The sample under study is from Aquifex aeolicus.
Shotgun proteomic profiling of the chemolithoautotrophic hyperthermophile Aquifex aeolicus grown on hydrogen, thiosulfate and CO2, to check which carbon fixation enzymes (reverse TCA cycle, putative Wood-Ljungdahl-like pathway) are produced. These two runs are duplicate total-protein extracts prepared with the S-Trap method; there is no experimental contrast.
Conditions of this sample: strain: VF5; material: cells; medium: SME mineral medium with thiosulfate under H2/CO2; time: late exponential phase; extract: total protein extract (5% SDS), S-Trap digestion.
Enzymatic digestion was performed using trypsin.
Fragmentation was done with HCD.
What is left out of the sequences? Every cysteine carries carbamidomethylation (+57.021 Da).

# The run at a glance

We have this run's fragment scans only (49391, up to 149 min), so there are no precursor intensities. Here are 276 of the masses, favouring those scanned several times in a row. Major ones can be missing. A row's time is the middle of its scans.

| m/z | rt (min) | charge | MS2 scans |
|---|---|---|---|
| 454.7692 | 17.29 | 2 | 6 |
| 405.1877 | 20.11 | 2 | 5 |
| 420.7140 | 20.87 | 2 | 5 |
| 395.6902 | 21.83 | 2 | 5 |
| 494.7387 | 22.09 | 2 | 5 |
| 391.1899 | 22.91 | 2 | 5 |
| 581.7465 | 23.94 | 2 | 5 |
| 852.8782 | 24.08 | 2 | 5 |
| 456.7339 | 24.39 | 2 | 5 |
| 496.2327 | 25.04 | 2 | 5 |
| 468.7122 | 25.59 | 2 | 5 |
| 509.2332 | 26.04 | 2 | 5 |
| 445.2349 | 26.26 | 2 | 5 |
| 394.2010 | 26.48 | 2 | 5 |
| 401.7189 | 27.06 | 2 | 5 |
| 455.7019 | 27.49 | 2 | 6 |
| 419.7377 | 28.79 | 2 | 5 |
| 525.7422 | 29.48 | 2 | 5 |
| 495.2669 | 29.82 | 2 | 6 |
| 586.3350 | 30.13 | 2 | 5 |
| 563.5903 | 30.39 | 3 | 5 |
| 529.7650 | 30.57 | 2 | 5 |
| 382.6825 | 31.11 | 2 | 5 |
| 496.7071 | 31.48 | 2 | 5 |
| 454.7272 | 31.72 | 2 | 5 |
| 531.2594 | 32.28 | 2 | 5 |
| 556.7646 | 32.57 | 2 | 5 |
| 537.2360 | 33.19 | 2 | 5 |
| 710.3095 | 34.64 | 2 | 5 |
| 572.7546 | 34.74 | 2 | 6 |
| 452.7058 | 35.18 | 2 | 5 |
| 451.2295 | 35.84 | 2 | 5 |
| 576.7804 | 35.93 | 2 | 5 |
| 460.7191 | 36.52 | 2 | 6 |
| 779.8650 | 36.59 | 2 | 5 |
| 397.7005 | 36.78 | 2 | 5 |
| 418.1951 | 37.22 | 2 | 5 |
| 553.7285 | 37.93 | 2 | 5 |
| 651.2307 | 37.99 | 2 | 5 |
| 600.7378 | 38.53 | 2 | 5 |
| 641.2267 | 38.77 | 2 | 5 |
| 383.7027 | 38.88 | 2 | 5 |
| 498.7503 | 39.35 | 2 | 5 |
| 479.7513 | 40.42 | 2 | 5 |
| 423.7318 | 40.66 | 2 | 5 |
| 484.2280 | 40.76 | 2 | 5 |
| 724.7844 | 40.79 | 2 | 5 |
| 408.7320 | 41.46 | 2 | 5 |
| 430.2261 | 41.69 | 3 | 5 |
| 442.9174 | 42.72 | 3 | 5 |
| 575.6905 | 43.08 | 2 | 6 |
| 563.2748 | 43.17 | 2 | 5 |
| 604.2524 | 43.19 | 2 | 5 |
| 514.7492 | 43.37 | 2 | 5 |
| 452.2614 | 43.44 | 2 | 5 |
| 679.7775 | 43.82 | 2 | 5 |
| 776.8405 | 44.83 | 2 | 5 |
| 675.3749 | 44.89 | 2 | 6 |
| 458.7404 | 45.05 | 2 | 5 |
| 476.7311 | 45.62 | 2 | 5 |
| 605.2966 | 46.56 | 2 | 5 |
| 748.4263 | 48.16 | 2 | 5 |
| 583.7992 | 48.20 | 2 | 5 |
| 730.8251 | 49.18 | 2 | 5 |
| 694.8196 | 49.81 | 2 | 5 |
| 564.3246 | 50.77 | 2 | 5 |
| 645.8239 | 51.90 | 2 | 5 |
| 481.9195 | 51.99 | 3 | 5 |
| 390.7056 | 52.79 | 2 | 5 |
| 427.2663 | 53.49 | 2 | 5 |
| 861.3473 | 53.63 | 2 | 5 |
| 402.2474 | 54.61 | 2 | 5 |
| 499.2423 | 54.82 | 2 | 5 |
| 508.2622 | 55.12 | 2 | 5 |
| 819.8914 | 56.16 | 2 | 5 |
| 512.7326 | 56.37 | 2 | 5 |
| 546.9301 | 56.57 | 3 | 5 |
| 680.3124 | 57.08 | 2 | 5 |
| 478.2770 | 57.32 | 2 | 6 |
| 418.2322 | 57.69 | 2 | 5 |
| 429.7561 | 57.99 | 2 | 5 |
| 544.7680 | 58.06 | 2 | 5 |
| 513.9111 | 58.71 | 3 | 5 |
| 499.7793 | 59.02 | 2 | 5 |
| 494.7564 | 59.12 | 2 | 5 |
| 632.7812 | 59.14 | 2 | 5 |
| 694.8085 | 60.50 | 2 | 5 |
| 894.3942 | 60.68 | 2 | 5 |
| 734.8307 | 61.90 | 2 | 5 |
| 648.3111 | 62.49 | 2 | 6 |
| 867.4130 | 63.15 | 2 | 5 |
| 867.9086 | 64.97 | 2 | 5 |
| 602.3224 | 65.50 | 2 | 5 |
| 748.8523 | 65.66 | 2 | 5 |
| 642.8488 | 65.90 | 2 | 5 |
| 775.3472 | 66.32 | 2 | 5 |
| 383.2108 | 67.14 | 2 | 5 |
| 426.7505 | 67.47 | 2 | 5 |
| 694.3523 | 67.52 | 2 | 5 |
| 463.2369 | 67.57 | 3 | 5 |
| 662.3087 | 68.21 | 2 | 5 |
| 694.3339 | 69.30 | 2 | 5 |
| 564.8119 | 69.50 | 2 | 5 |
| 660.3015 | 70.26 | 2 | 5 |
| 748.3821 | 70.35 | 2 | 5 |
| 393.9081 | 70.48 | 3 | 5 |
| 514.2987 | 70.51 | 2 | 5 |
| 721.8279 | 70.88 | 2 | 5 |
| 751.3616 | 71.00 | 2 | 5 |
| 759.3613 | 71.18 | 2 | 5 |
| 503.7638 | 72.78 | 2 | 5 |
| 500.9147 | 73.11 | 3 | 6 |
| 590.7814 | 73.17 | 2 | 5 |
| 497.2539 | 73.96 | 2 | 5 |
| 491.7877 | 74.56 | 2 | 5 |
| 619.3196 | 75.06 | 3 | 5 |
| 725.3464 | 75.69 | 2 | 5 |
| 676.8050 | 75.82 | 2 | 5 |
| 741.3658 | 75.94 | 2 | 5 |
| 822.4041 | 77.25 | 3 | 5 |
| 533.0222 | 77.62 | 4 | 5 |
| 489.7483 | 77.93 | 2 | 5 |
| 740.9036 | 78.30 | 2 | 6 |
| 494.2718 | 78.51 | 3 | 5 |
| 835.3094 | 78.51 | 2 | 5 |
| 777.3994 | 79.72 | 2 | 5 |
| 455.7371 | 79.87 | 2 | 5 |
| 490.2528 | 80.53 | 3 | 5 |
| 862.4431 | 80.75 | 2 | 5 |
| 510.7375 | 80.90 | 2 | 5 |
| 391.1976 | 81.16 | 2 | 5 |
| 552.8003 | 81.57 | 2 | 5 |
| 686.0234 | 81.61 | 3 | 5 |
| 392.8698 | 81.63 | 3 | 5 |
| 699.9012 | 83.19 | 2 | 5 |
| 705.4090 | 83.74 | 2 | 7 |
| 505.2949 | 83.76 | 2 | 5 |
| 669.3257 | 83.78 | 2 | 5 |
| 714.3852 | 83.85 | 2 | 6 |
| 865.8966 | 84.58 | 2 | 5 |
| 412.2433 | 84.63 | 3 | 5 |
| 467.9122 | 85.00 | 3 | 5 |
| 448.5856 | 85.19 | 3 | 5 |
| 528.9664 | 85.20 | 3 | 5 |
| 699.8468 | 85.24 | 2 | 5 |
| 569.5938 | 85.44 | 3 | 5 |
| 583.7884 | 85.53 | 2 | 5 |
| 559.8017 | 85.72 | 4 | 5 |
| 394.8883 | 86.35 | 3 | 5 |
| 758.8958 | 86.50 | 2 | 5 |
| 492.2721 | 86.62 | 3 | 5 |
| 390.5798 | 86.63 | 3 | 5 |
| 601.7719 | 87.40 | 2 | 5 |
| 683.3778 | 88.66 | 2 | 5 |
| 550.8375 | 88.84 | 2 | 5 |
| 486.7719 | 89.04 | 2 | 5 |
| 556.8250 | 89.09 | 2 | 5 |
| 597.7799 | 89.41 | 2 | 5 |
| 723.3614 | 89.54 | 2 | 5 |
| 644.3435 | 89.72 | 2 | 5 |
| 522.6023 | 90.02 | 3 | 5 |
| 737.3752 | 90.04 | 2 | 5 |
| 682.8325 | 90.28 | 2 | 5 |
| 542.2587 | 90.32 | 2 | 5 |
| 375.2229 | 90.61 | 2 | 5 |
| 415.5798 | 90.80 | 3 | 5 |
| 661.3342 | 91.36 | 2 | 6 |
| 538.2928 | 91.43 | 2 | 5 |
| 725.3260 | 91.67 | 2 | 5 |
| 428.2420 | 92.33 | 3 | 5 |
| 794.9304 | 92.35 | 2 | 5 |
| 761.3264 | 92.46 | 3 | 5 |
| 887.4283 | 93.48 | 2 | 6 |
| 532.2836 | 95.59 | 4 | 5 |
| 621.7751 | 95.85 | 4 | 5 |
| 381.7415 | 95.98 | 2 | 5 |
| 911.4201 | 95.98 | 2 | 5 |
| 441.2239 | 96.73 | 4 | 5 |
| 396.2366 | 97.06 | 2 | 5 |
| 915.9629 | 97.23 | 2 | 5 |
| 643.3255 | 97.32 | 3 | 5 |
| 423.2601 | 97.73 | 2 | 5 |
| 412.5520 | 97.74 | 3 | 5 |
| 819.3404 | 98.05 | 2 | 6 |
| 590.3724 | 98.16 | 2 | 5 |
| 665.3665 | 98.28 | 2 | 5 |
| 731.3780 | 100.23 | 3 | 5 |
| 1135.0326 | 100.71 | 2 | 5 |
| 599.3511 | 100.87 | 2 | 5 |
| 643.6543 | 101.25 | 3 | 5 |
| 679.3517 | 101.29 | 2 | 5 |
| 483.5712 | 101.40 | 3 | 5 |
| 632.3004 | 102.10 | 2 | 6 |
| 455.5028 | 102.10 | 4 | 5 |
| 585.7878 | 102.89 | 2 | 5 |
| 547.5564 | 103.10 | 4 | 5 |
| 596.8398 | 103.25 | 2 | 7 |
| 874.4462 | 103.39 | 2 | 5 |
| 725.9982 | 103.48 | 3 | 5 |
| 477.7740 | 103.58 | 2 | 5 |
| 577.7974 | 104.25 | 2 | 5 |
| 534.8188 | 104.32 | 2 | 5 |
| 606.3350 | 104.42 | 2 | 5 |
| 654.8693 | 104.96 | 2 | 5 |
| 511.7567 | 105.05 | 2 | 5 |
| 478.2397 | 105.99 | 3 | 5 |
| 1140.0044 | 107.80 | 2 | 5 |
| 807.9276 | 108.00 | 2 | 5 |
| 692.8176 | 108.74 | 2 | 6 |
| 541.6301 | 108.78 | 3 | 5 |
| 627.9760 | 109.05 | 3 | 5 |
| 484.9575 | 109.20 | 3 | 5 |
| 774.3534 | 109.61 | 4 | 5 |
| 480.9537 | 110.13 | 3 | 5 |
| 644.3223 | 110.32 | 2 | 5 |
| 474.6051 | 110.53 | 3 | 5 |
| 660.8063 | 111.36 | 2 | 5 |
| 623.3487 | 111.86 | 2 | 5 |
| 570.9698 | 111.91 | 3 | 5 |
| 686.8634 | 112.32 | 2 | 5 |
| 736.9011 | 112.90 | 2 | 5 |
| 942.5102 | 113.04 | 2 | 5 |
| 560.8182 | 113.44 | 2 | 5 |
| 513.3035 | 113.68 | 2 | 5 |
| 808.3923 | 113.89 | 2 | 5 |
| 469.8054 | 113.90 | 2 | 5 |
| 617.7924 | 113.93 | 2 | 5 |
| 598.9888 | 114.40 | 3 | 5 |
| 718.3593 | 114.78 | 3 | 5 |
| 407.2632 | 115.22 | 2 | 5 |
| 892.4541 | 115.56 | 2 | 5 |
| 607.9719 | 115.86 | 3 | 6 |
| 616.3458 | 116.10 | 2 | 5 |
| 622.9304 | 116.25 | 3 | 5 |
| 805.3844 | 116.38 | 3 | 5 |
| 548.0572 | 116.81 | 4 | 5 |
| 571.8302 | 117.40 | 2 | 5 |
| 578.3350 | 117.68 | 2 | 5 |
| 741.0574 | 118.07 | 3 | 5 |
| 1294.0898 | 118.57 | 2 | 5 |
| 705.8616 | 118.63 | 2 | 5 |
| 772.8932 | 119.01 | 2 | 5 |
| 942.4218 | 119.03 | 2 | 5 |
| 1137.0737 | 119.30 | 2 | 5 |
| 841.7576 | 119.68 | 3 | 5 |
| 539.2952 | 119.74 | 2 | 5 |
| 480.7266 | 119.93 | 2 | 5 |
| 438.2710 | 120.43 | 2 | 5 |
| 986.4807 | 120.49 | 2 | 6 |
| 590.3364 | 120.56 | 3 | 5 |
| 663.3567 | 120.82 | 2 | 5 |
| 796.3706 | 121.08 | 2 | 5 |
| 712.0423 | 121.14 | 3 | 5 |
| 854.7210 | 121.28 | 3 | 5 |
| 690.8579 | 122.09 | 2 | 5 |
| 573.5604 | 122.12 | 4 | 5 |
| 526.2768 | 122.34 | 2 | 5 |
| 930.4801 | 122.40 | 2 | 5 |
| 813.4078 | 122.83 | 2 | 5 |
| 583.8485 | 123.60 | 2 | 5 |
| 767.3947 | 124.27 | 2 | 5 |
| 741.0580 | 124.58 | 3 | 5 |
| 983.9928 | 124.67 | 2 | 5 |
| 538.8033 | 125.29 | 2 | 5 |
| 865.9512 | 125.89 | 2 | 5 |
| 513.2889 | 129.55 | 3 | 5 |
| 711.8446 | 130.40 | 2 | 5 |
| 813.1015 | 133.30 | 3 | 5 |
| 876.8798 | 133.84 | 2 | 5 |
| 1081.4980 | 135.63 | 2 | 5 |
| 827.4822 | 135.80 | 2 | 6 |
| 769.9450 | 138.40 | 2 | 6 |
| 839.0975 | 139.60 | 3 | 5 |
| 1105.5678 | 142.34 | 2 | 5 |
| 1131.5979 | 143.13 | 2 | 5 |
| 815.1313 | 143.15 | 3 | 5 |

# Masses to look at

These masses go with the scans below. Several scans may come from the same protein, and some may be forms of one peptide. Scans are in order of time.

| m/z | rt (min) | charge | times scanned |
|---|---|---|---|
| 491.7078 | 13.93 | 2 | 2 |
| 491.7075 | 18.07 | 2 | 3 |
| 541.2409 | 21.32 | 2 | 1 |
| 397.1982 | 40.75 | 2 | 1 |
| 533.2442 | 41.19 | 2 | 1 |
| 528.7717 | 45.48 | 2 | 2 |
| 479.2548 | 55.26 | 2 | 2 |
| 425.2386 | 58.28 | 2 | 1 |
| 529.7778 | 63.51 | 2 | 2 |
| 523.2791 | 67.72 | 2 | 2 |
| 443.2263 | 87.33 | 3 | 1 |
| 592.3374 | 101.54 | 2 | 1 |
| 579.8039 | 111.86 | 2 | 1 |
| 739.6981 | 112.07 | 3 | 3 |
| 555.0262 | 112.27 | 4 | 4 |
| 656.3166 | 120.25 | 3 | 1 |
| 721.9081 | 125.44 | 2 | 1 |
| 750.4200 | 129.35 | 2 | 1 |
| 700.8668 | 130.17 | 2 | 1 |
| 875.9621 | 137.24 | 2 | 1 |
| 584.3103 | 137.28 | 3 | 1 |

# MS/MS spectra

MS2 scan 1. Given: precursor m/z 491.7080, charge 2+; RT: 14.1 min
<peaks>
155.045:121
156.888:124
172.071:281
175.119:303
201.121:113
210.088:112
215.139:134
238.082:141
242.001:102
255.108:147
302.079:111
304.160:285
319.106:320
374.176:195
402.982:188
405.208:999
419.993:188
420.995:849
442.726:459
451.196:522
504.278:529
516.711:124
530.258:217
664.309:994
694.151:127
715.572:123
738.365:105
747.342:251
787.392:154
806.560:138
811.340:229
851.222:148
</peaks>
Peak labels:
y1	175.119
y2	304.160
y3	405.208
y4	504.278
y5	664.309
y6	811.340
b2	172.071
b3	319.106
y6-CH4SO	747.342
b2-NH3	155.045
b3-CH4SO	255.108
b3-NH3	302.079
Putative IDs:
1. GNM[Oxidation]CVTER - 0.99

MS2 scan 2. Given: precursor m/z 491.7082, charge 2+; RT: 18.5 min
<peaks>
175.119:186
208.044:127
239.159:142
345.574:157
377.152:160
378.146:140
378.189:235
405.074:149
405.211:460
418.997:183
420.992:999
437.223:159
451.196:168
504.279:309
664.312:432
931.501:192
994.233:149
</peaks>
The same precursor as scan 1, but 4 min later. The peaks in common include that scan's y1, y3, y4 and y5.
Peak labels:
y1	175.119
y3	405.211
y4	504.279
y5	664.312
Putative IDs:
1. GNM[Oxidation]CVTER - 0.99

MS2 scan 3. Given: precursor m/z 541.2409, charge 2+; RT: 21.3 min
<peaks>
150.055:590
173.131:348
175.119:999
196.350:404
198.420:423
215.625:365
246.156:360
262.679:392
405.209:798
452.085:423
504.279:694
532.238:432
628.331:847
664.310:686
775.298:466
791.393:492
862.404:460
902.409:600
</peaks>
Against scan 2, this peptide measures about 99.07 Da heavier. The peaks in common include that scan's y1, y3, y4 and y5.
Peak labels:
y1	175.119
y3	405.209
y4	504.279
y5	664.310
p-H2O++	532.238
Putative IDs:
1. VGNM[Oxidation]CVTER - 0.99

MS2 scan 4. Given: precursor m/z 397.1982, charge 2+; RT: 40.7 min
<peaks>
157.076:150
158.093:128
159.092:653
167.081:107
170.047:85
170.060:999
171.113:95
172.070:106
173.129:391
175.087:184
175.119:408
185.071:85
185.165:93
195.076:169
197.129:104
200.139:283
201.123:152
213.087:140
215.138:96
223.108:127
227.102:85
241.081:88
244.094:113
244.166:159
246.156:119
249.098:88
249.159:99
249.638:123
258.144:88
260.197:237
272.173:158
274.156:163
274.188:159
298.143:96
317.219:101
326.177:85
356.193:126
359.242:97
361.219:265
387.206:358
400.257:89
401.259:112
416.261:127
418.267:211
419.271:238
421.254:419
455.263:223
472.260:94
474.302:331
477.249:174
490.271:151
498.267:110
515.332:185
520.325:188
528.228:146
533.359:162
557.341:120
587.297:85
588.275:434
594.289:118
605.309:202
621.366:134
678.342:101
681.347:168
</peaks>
Peak labels:
y1	175.119
y2	274.188
y3	361.219
y4	474.302
y1-NH3	158.093
y5-CH4SO	557.341
Putative IDs:
1. GDM[Oxidation]LSVR - 0.70

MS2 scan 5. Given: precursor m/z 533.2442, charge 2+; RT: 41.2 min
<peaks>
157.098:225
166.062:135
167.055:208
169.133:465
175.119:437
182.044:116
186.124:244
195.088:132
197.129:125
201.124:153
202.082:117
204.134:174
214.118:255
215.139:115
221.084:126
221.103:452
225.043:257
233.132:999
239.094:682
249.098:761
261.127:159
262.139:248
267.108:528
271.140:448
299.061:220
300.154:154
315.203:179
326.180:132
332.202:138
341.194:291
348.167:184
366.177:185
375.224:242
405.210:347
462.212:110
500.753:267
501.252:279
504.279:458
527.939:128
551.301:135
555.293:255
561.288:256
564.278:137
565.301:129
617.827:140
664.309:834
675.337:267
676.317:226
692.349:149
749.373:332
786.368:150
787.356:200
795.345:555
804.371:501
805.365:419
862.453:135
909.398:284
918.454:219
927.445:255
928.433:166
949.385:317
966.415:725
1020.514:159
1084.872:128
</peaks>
Relative to scan 3, this peptide measures about 15.99 Da lighter. The peaks in common include scan 3's y1, y3, y4 and y5.
Peak labels:
y1	175.119
y3	405.210
y4	504.279
y5	664.309
y6	795.345
y7	909.398
y8	966.415
b2	157.098
b3	271.140
y8-NH3	949.385
Putative IDs:
1. VGNMCVTER - 0.99
Another precursor seems to contribute: EHVNVGTIGHVDHGK (3+, m/z 533.61): y2 204.134, b2 267.108, y3 341.194, b3 366.177, y5 555.293, y6 692.349, y7 749.373, y8 862.453

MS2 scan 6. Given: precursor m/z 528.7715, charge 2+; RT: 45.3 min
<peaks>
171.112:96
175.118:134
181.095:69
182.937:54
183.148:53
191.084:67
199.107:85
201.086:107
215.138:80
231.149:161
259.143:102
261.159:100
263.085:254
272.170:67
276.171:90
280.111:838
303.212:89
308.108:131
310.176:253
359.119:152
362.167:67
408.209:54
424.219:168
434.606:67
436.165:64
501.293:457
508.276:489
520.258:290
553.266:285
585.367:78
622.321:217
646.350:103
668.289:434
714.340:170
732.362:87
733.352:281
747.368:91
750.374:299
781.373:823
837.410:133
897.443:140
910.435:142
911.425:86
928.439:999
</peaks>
Peak labels:
y2	310.176
y3	424.219
y4	553.266
y5	668.289
y6	781.373
y7	928.439
b2	276.171
b6	747.368
b7	910.435
b2-NH3	259.143
p-NH3++	520.258
int FI	261.159
int DEN	359.119
Putative IDs:
1. KFIDENYK - 0.99
Another precursor seems to contribute: CFQNPTYK (2+, m/z 529.24): b2 308.108, b3 436.165, y4 508.276, y5 622.321, y6 750.374, y7 897.443

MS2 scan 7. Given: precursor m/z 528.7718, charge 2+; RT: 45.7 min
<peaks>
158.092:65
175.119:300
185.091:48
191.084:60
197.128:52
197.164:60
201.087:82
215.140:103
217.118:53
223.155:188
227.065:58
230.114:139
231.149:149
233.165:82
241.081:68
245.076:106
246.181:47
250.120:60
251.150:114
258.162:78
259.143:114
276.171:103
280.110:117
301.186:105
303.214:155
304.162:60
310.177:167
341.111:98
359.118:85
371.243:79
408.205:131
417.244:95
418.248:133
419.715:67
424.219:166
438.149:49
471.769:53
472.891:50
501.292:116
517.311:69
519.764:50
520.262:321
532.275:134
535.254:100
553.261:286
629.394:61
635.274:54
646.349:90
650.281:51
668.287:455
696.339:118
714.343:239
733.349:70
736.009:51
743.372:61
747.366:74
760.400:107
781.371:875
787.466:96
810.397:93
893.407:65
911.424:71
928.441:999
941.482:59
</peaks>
The same precursor as scan 6 and at about the same time. Shared peaks include scan 6's b2, b6, y2, y3, y4, y5, y6 and y7.
Peak labels:
y2	310.177
y3	424.219
y4	553.261
y5	668.287
y6	781.371
y7	928.441
b2	276.171
b6	747.366
y4-H2O	535.254
y5-H2O	650.281
b2-H2O	258.162
b2-NH3	259.143
b3-H2O	371.243
b7-NH3	893.407
p-H2O++	519.764
p-NH3++	520.262
int DE-H2O	227.065
int DE	245.076
int DEN-H2O	341.111
int DEN	359.118
Putative IDs:
1. KFIDENYK - 0.99

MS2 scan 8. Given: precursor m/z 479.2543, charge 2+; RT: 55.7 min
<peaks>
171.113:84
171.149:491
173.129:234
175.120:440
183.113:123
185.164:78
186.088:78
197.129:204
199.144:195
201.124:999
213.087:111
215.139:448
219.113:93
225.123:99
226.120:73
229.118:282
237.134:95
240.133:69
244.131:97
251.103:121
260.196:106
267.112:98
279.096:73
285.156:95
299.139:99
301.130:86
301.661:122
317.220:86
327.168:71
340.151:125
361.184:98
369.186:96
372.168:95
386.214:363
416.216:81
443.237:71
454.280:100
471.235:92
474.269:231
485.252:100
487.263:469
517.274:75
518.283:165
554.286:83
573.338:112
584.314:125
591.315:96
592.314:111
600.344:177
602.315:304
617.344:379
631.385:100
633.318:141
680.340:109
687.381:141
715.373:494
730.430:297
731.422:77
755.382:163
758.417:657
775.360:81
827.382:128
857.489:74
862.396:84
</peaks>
Peak labels:
y1	175.120
y3	386.214
y4	487.263
y4++	244.131
y5	600.344
y6	715.373
y3-NH3	369.186
b2-H2O	225.123
b3-H2O	340.151
b5-H2O	554.286
a2	215.139
Putative IDs:
1. EIDITPNR - 0.99

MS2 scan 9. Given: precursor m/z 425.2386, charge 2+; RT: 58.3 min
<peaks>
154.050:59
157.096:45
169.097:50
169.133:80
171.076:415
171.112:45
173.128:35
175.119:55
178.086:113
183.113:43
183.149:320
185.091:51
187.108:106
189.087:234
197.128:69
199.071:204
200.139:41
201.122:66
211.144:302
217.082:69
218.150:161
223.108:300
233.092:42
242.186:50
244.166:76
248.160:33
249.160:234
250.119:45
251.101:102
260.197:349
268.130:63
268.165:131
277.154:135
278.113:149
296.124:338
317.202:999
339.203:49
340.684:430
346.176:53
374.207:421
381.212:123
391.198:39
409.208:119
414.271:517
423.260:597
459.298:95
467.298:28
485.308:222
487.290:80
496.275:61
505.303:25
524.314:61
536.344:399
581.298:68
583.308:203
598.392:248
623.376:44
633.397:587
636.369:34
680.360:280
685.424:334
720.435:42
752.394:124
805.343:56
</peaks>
Peak labels:
y2	260.197
y3	423.260
y4	536.344
y5	633.397
y5++	317.202
y6	720.435
b2	217.082
y2-H2O	242.186
b2-H2O	199.071
b3-H2O	296.124
b4-H2O	409.208
a2	189.087
int PLY	374.207
int PLYI	487.290
Putative IDs:
1. ESPLYIK - 0.99

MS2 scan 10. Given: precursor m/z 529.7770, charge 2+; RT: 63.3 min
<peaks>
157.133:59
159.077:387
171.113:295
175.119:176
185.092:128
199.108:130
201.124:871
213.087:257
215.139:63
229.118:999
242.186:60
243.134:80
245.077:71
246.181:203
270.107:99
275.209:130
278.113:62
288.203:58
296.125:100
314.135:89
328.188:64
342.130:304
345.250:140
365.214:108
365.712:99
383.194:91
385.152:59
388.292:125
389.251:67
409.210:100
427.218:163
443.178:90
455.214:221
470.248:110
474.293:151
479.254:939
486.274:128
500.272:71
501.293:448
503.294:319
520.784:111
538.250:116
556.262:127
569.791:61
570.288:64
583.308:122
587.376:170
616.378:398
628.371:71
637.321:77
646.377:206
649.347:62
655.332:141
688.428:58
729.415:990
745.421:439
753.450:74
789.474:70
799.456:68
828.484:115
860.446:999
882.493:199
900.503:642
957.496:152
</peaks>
Peak labels:
y1	175.119
y2	288.203
y3	389.251
y4	503.294
y5	616.378
y6	745.421
y7	860.446
y8	957.496
y8++	479.254
b2	199.108
b3	314.135
b4	443.178
b5	556.262
y8-H2O++	470.248
b3-H2O	296.125
b5-H2O	538.250
a2	171.113
int PDE	342.130
int PDEL	455.214
Putative IDs:
1. TPDELNTLR - 0.99

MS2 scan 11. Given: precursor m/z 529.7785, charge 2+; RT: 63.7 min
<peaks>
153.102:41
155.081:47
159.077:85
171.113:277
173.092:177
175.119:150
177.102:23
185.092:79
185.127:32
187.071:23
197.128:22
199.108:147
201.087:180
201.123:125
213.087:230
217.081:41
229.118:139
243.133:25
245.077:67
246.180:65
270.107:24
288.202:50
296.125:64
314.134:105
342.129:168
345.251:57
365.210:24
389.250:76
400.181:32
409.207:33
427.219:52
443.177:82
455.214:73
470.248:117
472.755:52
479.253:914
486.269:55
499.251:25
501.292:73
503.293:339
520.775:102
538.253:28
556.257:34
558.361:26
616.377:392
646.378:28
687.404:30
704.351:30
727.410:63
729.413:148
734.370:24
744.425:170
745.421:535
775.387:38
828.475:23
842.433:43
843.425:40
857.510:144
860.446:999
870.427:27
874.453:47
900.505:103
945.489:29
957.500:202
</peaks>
The same precursor as scan 10 and at about the same time. Shared peaks include that scan's y2, y3, y4, y5, y6, y7, y8 and y8++.
Peak labels:
y1	175.119
y2	288.202
y3	389.250
y4	503.293
y5	616.377
y6	745.421
y7	860.446
y8	957.500
y8++	479.253
b2	199.108
b3	314.134
b4	443.177
b5	556.257
y4-NH3	486.269
y6-H2O	727.410
y7-H2O	842.433
y7-NH3	843.425
y8-H2O++	470.248
b3-H2O	296.125
b5-H2O	538.253
a2	171.113
p-H2O++	520.775
int PD-CO	185.092
int PD	213.087
int DE-CO	217.081
int EL	243.133
int DE	245.077
int PDE	342.129
int PDEL	455.214
Putative IDs:
1. TPDELNTLR - 0.99

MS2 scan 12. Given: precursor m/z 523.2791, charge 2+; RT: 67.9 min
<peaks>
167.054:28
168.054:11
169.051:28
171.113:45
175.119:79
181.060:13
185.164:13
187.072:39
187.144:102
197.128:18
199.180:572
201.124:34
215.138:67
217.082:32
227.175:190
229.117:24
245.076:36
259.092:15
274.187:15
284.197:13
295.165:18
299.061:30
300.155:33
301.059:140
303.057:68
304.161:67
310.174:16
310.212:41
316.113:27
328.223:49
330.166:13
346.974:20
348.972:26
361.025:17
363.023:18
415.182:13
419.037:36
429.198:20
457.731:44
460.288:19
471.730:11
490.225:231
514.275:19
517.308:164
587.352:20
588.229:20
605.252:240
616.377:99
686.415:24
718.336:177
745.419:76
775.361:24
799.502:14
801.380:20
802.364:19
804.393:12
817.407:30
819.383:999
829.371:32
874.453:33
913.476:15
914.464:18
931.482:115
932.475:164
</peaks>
Peak labels:
y1	175.119
y2	304.161
y4	490.225
y5	605.252
y6	718.336
y7	819.383
y8	932.475
b2	227.175
b3	328.223
y5-NH3	588.229
y7-H2O	801.380
y7-NH3	802.364
y8-H2O	914.464
y8-H2O++	457.731
b3-H2O	310.212
a2	199.180
p-H2O++	514.275
int GE	187.072
int IT-CO	187.144
int IT-H2O	197.128
int LD-CO	201.124
int IT	215.138
int LD	229.117
int EE	259.092
int GEE	316.113
int TLD	330.166
int LDGE	415.182
Putative IDs:
1. IITLDGEER - 0.99

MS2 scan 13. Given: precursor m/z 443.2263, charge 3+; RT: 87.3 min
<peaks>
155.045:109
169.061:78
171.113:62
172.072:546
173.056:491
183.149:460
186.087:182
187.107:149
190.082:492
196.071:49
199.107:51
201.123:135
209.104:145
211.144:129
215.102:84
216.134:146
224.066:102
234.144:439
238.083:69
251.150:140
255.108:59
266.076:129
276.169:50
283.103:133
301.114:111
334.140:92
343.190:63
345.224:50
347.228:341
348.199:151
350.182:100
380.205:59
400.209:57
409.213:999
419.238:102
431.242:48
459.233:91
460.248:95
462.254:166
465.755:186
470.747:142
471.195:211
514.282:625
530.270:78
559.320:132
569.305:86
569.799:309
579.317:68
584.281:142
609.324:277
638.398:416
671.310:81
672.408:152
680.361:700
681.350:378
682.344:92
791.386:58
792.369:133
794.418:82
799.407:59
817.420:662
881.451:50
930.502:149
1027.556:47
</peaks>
Peak labels:
y2	234.144
y3	347.228
y4	462.254
y5	609.324
y6	680.361
y7	817.420
y7++	409.213
y8	930.502
y8++	465.755
y9	1027.556
y9++	514.282
y9+++	343.190
b2	173.056
b3	301.114
y2-H2O	216.134
y7-H2O	799.407
y7-H2O++	400.209
y10-H2O++	569.305
y10-NH3++	569.799
b2-H2O	155.045
b3-H2O	283.103
int PL-CO	183.149
int GQ	186.087
int LS	201.123
int HA	209.104
int PL	211.144
int LH	251.150
int AFD	334.140
int PLHA	419.238
int HAFD	471.195
Putative IDs:
1. DGQPLHAFDLSK - 0.99

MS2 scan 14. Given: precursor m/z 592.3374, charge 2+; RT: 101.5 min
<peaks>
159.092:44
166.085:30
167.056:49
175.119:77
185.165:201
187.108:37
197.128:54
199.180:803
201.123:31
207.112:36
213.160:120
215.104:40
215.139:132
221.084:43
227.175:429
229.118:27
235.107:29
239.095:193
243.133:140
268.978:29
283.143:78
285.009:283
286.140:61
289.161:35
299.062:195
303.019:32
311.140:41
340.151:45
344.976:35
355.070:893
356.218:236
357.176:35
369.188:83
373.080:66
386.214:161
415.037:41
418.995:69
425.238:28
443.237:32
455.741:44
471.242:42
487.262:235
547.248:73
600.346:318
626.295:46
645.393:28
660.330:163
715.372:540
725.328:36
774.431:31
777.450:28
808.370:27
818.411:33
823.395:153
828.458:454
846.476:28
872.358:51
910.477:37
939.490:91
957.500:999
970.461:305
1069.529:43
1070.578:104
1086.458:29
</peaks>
Compared with scan 8, the neutral mass is about 226.17 Da heavier. The peaks in common include scan 8's y1, y3, y4, y5 and y6.
Peak labels:
y1	175.119
y2	289.161
y3	386.214
y4	487.262
y5	600.346
y6	715.372
y7	828.458
y8	957.500
y9	1070.578
b2	227.175
b3	356.218
y3-NH3	369.188
y8-H2O	939.490
a2	199.180
int IT-H2O	197.128
int ID-CO	201.123
int IT	215.139
int ID	229.118
int IE	243.133
int IEID	471.242
Putative IDs:
1. IIEIDITPNR - 0.99

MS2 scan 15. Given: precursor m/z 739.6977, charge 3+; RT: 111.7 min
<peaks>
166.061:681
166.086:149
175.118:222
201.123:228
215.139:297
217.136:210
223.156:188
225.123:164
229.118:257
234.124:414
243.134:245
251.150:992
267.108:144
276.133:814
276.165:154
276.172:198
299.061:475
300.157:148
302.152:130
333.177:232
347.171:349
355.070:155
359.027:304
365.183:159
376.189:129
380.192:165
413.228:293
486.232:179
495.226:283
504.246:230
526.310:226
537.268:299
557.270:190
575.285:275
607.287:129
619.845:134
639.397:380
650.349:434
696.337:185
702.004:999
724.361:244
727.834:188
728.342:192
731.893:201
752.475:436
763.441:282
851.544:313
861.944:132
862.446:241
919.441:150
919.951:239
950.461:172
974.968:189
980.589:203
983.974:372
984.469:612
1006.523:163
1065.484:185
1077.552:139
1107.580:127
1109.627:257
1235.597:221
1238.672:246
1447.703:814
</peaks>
Peak labels:
y3	333.177
y5	537.268
y6	650.349
y7	763.441
y9	1006.523
y10	1077.552
y14	1447.703
y14++	724.361
y16++	861.944
y17++	919.441
y18++	983.974
y19+++	702.004
b2	251.150
b3	380.192
b4	495.226
b13++	727.834
y18-H2O++	974.968
b9-H2O++	504.246
a2	223.156
b13++ isotope	728.342
y16++ isotope	862.446
y18++ isotope	984.469
Putative IDs:
1. IHEDFKPGTDANEILGFGEK - 0.99

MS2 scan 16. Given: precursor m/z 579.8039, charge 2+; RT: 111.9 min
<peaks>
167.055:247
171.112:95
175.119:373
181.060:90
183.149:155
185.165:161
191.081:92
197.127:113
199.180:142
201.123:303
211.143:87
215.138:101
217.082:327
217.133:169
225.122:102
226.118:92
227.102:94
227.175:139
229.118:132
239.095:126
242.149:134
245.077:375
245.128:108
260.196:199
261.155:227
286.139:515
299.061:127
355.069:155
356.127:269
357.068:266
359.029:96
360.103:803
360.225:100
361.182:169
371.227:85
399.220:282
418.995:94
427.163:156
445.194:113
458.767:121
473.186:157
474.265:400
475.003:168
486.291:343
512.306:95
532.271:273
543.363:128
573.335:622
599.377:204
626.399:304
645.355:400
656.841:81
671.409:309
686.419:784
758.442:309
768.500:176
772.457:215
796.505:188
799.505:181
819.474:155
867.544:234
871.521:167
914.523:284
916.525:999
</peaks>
Peak labels:
y1	175.119
y3	361.182
y4	474.265
y5	573.335
y6	686.419
y7	799.505
y8	914.523
b2	245.077
b3	360.103
b4	473.186
a2	217.082
a4	445.194
int VIAD	399.220
Putative IDs:
1. DEDILVIADR - 0.99

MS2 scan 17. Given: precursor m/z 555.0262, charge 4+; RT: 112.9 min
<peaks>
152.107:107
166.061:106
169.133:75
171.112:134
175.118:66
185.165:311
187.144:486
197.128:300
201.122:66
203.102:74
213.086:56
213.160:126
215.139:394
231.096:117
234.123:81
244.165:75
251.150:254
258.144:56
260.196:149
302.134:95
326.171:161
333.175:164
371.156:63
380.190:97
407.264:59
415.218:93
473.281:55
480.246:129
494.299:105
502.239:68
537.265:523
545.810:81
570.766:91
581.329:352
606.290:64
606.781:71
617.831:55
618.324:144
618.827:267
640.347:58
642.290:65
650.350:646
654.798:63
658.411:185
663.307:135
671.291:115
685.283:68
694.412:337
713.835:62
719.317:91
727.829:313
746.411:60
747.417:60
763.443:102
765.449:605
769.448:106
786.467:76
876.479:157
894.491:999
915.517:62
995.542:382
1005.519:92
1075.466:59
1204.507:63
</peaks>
The same neutral mass as scan 15, at another charge. The peaks in common include scan 15's b2, b3, b13++, y3, y5, y6 and y7.
Peak labels:
y3	333.175
y4	480.246
y5	537.265
y6	650.350
y7	763.443
b2	251.150
b3	380.190
b5	642.290
b10++	570.766
b11++	606.290
b12++	663.307
b13++	727.829
y2-H2O	258.144
y7-NH3	746.411
b12-NH3++	654.798
b13-NH3++	719.317
int PGTD	371.156
Putative IDs:
1. IHEDFKPGTDANEILGFGEK - 0.99

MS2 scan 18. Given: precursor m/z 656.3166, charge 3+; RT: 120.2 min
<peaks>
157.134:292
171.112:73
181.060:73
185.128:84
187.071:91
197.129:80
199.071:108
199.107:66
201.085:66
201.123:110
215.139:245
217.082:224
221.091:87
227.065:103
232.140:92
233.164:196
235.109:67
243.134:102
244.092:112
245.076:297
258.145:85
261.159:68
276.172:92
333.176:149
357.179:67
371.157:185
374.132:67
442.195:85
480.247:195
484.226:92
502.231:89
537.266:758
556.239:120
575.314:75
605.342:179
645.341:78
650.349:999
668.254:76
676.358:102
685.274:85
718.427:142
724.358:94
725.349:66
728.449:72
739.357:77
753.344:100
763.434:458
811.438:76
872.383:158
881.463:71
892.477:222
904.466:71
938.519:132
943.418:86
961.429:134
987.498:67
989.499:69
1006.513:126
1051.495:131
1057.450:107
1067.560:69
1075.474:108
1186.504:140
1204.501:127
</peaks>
Against scan 15, this peptide measures about 250.14 Da lighter. The peaks in common include that scan's y3, y5, y6, y7, y9 and y14++. Shifted by that mass: scan 15's b4 to 245.076 (b2 here).
Peak labels:
y3	333.176
y4	480.247
y5	537.266
y6	650.349
y7	763.434
y8	892.477
y9	1006.513
y14++	724.358
b2	245.076
b9	961.429
b10	1075.474
b11	1204.501
y2-H2O	258.145
y9-NH3	989.499
b2-H2O	227.065
b3-H2O	374.132
b4-H2O	502.231
b8-H2O	872.383
b9-H2O	943.418
b10-H2O	1057.450
b11-H2O	1186.504
a2	217.082
int LG	171.112
int DA	187.071
int EI-CO	215.139
int EI	243.134
int NE	244.092
int FK	276.172
int NEI	357.179
int PGTD	371.157
int PGTDA	442.195
int PGTDAN	556.239
Putative IDs:
1. EDFKPGTDANEILGFGEK - 0.99

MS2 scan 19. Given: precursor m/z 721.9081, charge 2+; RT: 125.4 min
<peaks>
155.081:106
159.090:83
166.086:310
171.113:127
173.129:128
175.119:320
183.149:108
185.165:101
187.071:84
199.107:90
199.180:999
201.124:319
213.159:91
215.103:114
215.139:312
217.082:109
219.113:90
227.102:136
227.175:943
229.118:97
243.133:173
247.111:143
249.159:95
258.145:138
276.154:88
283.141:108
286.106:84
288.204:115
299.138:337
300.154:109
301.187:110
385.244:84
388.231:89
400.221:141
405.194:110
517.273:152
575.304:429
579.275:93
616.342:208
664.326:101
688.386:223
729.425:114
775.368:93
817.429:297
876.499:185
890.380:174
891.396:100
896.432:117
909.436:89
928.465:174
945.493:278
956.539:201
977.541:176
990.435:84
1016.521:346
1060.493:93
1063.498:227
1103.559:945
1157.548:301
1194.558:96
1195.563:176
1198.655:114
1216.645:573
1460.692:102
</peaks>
Peak labels:
y2	276.154
y3	405.194
y5	575.304
y6	688.386
y7	817.429
y8	945.493
y9	1016.521
y10	1103.559
y11	1216.645
b2	227.175
y2-H2O	258.145
y8-NH3	928.465
a2	199.180
int LG	171.113
int LS-CO	173.129
int LS	201.124
int EL-CO	215.139
int EL	243.133
int ELG	300.154
int LLSA	385.244
int LSAQ	400.221
Putative IDs:
1. LLLSAQELGLEEK - 0.99

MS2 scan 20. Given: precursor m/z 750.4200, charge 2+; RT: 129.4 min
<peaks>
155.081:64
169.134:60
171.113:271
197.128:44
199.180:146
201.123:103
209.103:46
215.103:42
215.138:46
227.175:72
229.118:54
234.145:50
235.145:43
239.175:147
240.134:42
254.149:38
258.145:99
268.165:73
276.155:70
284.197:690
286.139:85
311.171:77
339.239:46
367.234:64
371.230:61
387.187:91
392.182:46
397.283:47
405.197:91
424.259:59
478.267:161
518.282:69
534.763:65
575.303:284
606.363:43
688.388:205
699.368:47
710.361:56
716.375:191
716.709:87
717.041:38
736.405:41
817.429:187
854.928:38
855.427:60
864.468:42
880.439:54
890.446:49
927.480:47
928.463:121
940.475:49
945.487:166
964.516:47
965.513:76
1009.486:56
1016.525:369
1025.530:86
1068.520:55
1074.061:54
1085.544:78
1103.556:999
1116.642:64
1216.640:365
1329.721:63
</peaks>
Compared with scan 19, the neutral mass is about 57.02 Da heavier. Recurring here: scan 19's y3, y5, y6, y7, y8, y9, y10 and y11. Shifted by that mass: scan 19's b2 to 284.197 (b3 here).
Peak labels:
y2	276.155
y3	405.197
y4	518.282
y5	575.303
y6	688.388
y7	817.429
y8	945.487
y9	1016.525
y10	1103.556
y11	1216.640
y12	1329.721
b2	171.113
b3	284.197
b4	397.283
y2-H2O	258.145
y3-H2O	387.187
y8-H2O	927.480
y8-NH3	928.463
y10-H2O	1085.544
int LL-CO	199.180
int LS	201.123
int LL	227.175
Putative IDs:
1. GLLLSAQELGLEEK - 0.99

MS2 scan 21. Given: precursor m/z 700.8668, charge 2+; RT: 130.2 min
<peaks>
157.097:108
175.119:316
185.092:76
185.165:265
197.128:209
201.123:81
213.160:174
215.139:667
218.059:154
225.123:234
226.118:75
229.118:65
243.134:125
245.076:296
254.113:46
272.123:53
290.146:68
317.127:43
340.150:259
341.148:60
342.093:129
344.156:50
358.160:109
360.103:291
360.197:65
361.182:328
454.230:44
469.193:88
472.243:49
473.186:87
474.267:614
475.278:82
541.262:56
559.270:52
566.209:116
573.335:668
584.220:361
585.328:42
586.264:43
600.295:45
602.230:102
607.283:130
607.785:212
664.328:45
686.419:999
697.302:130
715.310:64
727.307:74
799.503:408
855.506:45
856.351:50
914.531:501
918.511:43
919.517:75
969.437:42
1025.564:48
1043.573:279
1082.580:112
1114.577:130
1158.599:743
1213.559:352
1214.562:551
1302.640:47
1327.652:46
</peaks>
Relative to scan 16, this peptide measures about 242.13 Da heavier. The peaks in common include scan 16's y1, y3, y4, y5, y6, y7 and y8. Shifted by that mass: that scan's b3 to 602.230 (b5 here), b4 to 715.310 (b6 here).
Peak labels:
y1	175.119
y2	290.146
y3	361.182
y4	474.267
y5	573.335
y6	686.419
y7	799.503
y8	914.531
y9	1043.573
y10	1158.599
b2	243.134
b3	358.160
b5	602.230
b6	715.310
y3-NH3	344.156
y9-H2O	1025.564
b2-H2O	225.123
b3-H2O	340.150
b4-H2O	469.193
b5-H2O	584.220
b6-H2O	697.302
a2	215.139
int LV-CO	185.165
int LD-CO	201.123
int LV	213.160
int LD	229.118
int DE	245.076
int DED-H2O	342.093
int DED	360.103
int LDED	473.186
Putative IDs:
1. ELDEDILVIADR - 0.99

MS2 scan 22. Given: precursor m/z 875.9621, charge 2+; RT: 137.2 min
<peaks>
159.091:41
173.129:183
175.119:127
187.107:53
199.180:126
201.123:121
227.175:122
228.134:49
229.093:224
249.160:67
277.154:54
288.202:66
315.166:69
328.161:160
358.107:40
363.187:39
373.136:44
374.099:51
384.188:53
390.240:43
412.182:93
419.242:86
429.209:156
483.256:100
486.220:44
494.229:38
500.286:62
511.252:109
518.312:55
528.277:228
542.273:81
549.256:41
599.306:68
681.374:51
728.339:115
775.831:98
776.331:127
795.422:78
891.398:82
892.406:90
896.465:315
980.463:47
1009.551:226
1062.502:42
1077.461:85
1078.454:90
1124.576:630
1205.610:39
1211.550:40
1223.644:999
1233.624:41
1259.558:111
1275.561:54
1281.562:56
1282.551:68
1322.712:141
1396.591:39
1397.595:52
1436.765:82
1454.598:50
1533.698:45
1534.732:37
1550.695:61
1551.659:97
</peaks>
Peak labels:
y1	175.119
y2	288.202
y3	419.242
y4	518.312
y5	681.374
y6	795.422
y7	896.465
y8	1009.551
y9	1124.576
y10	1223.644
y11	1322.712
y12	1436.765
b2	201.123
b3	315.166
b4	429.209
b5	528.277
b4-NH3	412.182
b5-NH3	511.252
a2	173.129
a5	500.286
int IN	228.134
int NN	229.093
int NNV	328.161
Putative IDs:
1. SINNVVDITNYVMLR - 0.99

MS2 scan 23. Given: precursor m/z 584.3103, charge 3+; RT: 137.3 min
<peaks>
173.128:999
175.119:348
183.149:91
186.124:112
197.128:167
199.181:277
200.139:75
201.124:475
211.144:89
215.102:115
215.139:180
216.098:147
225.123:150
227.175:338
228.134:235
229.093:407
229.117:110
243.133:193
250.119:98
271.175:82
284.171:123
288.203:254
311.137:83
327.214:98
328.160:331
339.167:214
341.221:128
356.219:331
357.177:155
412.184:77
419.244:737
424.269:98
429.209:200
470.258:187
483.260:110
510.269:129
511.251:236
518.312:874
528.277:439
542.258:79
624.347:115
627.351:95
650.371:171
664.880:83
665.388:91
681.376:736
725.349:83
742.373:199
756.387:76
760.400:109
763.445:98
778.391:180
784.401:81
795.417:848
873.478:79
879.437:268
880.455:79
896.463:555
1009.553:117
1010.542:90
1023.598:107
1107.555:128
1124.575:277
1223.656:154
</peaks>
The same neutral mass as scan 22, at another charge and at about the same time. The peaks in common include that scan's y3, y4, y5, y6, y7, y8, y9 and y10.
Peak labels:
y1	175.119
y2	288.203
y3	419.244
y4	518.312
y5	681.376
y6	795.417
y7	896.463
y8	1009.553
y9	1124.575
y10	1223.656
b2	201.124
b4	429.209
b5	528.277
b6	627.351
b7	742.373
y2-NH3	271.175
y6-NH3	778.391
y7-NH3	879.437
y9-NH3	1107.555
b4-NH3	412.184
b5-H2O	510.269
b5-NH3	511.251
b7-NH3	725.349
a2	173.128
int IT-H2O	197.128
int IN-CO	200.139
int VD	215.102
int IT	215.139
int TN	216.098
int IN	228.134
int NN	229.093
int DI	229.117
int NNV	328.160
Putative IDs:
1. SINNVVDITNYVMLR - 0.99

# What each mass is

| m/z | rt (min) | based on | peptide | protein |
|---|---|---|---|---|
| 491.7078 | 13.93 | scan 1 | GNM[Oxidation]CVTER | pheT |
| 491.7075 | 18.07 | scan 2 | GNM[Oxidation]CVTER | pheT |
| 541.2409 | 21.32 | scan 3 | VGNM[Oxidation]CVTER | pheT |
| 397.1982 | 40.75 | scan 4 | GDM[Oxidation]LSVR (uncertain) | pheT, if the peptide is right |
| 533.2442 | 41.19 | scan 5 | VGNMCVTER | pheT |
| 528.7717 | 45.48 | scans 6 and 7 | KFIDENYK | rpsM |
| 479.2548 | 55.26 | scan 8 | EIDITPNR | pheT |
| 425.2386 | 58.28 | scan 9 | ESPLYIK | pheT |
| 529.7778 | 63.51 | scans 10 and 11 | TPDELNTLR | rpsM |
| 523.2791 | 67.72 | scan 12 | IITLDGEER | pheT |
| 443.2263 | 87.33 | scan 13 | DGQPLHAFDLSK | pheT |
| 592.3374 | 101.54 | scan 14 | IIEIDITPNR | pheT |
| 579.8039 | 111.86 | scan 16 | DEDILVIADR | pheT |
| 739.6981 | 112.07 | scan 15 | IHEDFKPGTDANEILGFGEK | pheT |
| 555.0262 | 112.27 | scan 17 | IHEDFKPGTDANEILGFGEK | pheT |
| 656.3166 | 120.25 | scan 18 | EDFKPGTDANEILGFGEK | pheT |
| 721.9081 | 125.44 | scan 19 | LLLSAQELGLEEK | pheT |
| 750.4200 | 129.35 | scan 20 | GLLLSAQELGLEEK | pheT |
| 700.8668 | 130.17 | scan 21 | ELDEDILVIADR | pheT |
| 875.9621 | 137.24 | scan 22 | SINNVVDITNYVMLR | pheT |
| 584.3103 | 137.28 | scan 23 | SINNVVDITNYVMLR | pheT |

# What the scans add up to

- Scans 1, 2, 3, 5, 8, 9, 12, 13, 14, 15, 16, 17, 18, 19, 20, 21, 22 and 23: 14 peptides of Phenylalanine--tRNA ligase beta subunit (pheT, O67620). These scans cover residues 99-107, 116-129, 136-165, 224-230, 240-266 and 282-302 of its 775 residues. Scan 4 may belong here too.
- Scans 6, 7, 10 and 11: 2 peptides of Small ribosomal subunit protein uS13 (rpsM, O66486). These scans cover residues 49-65 of its 126 residues.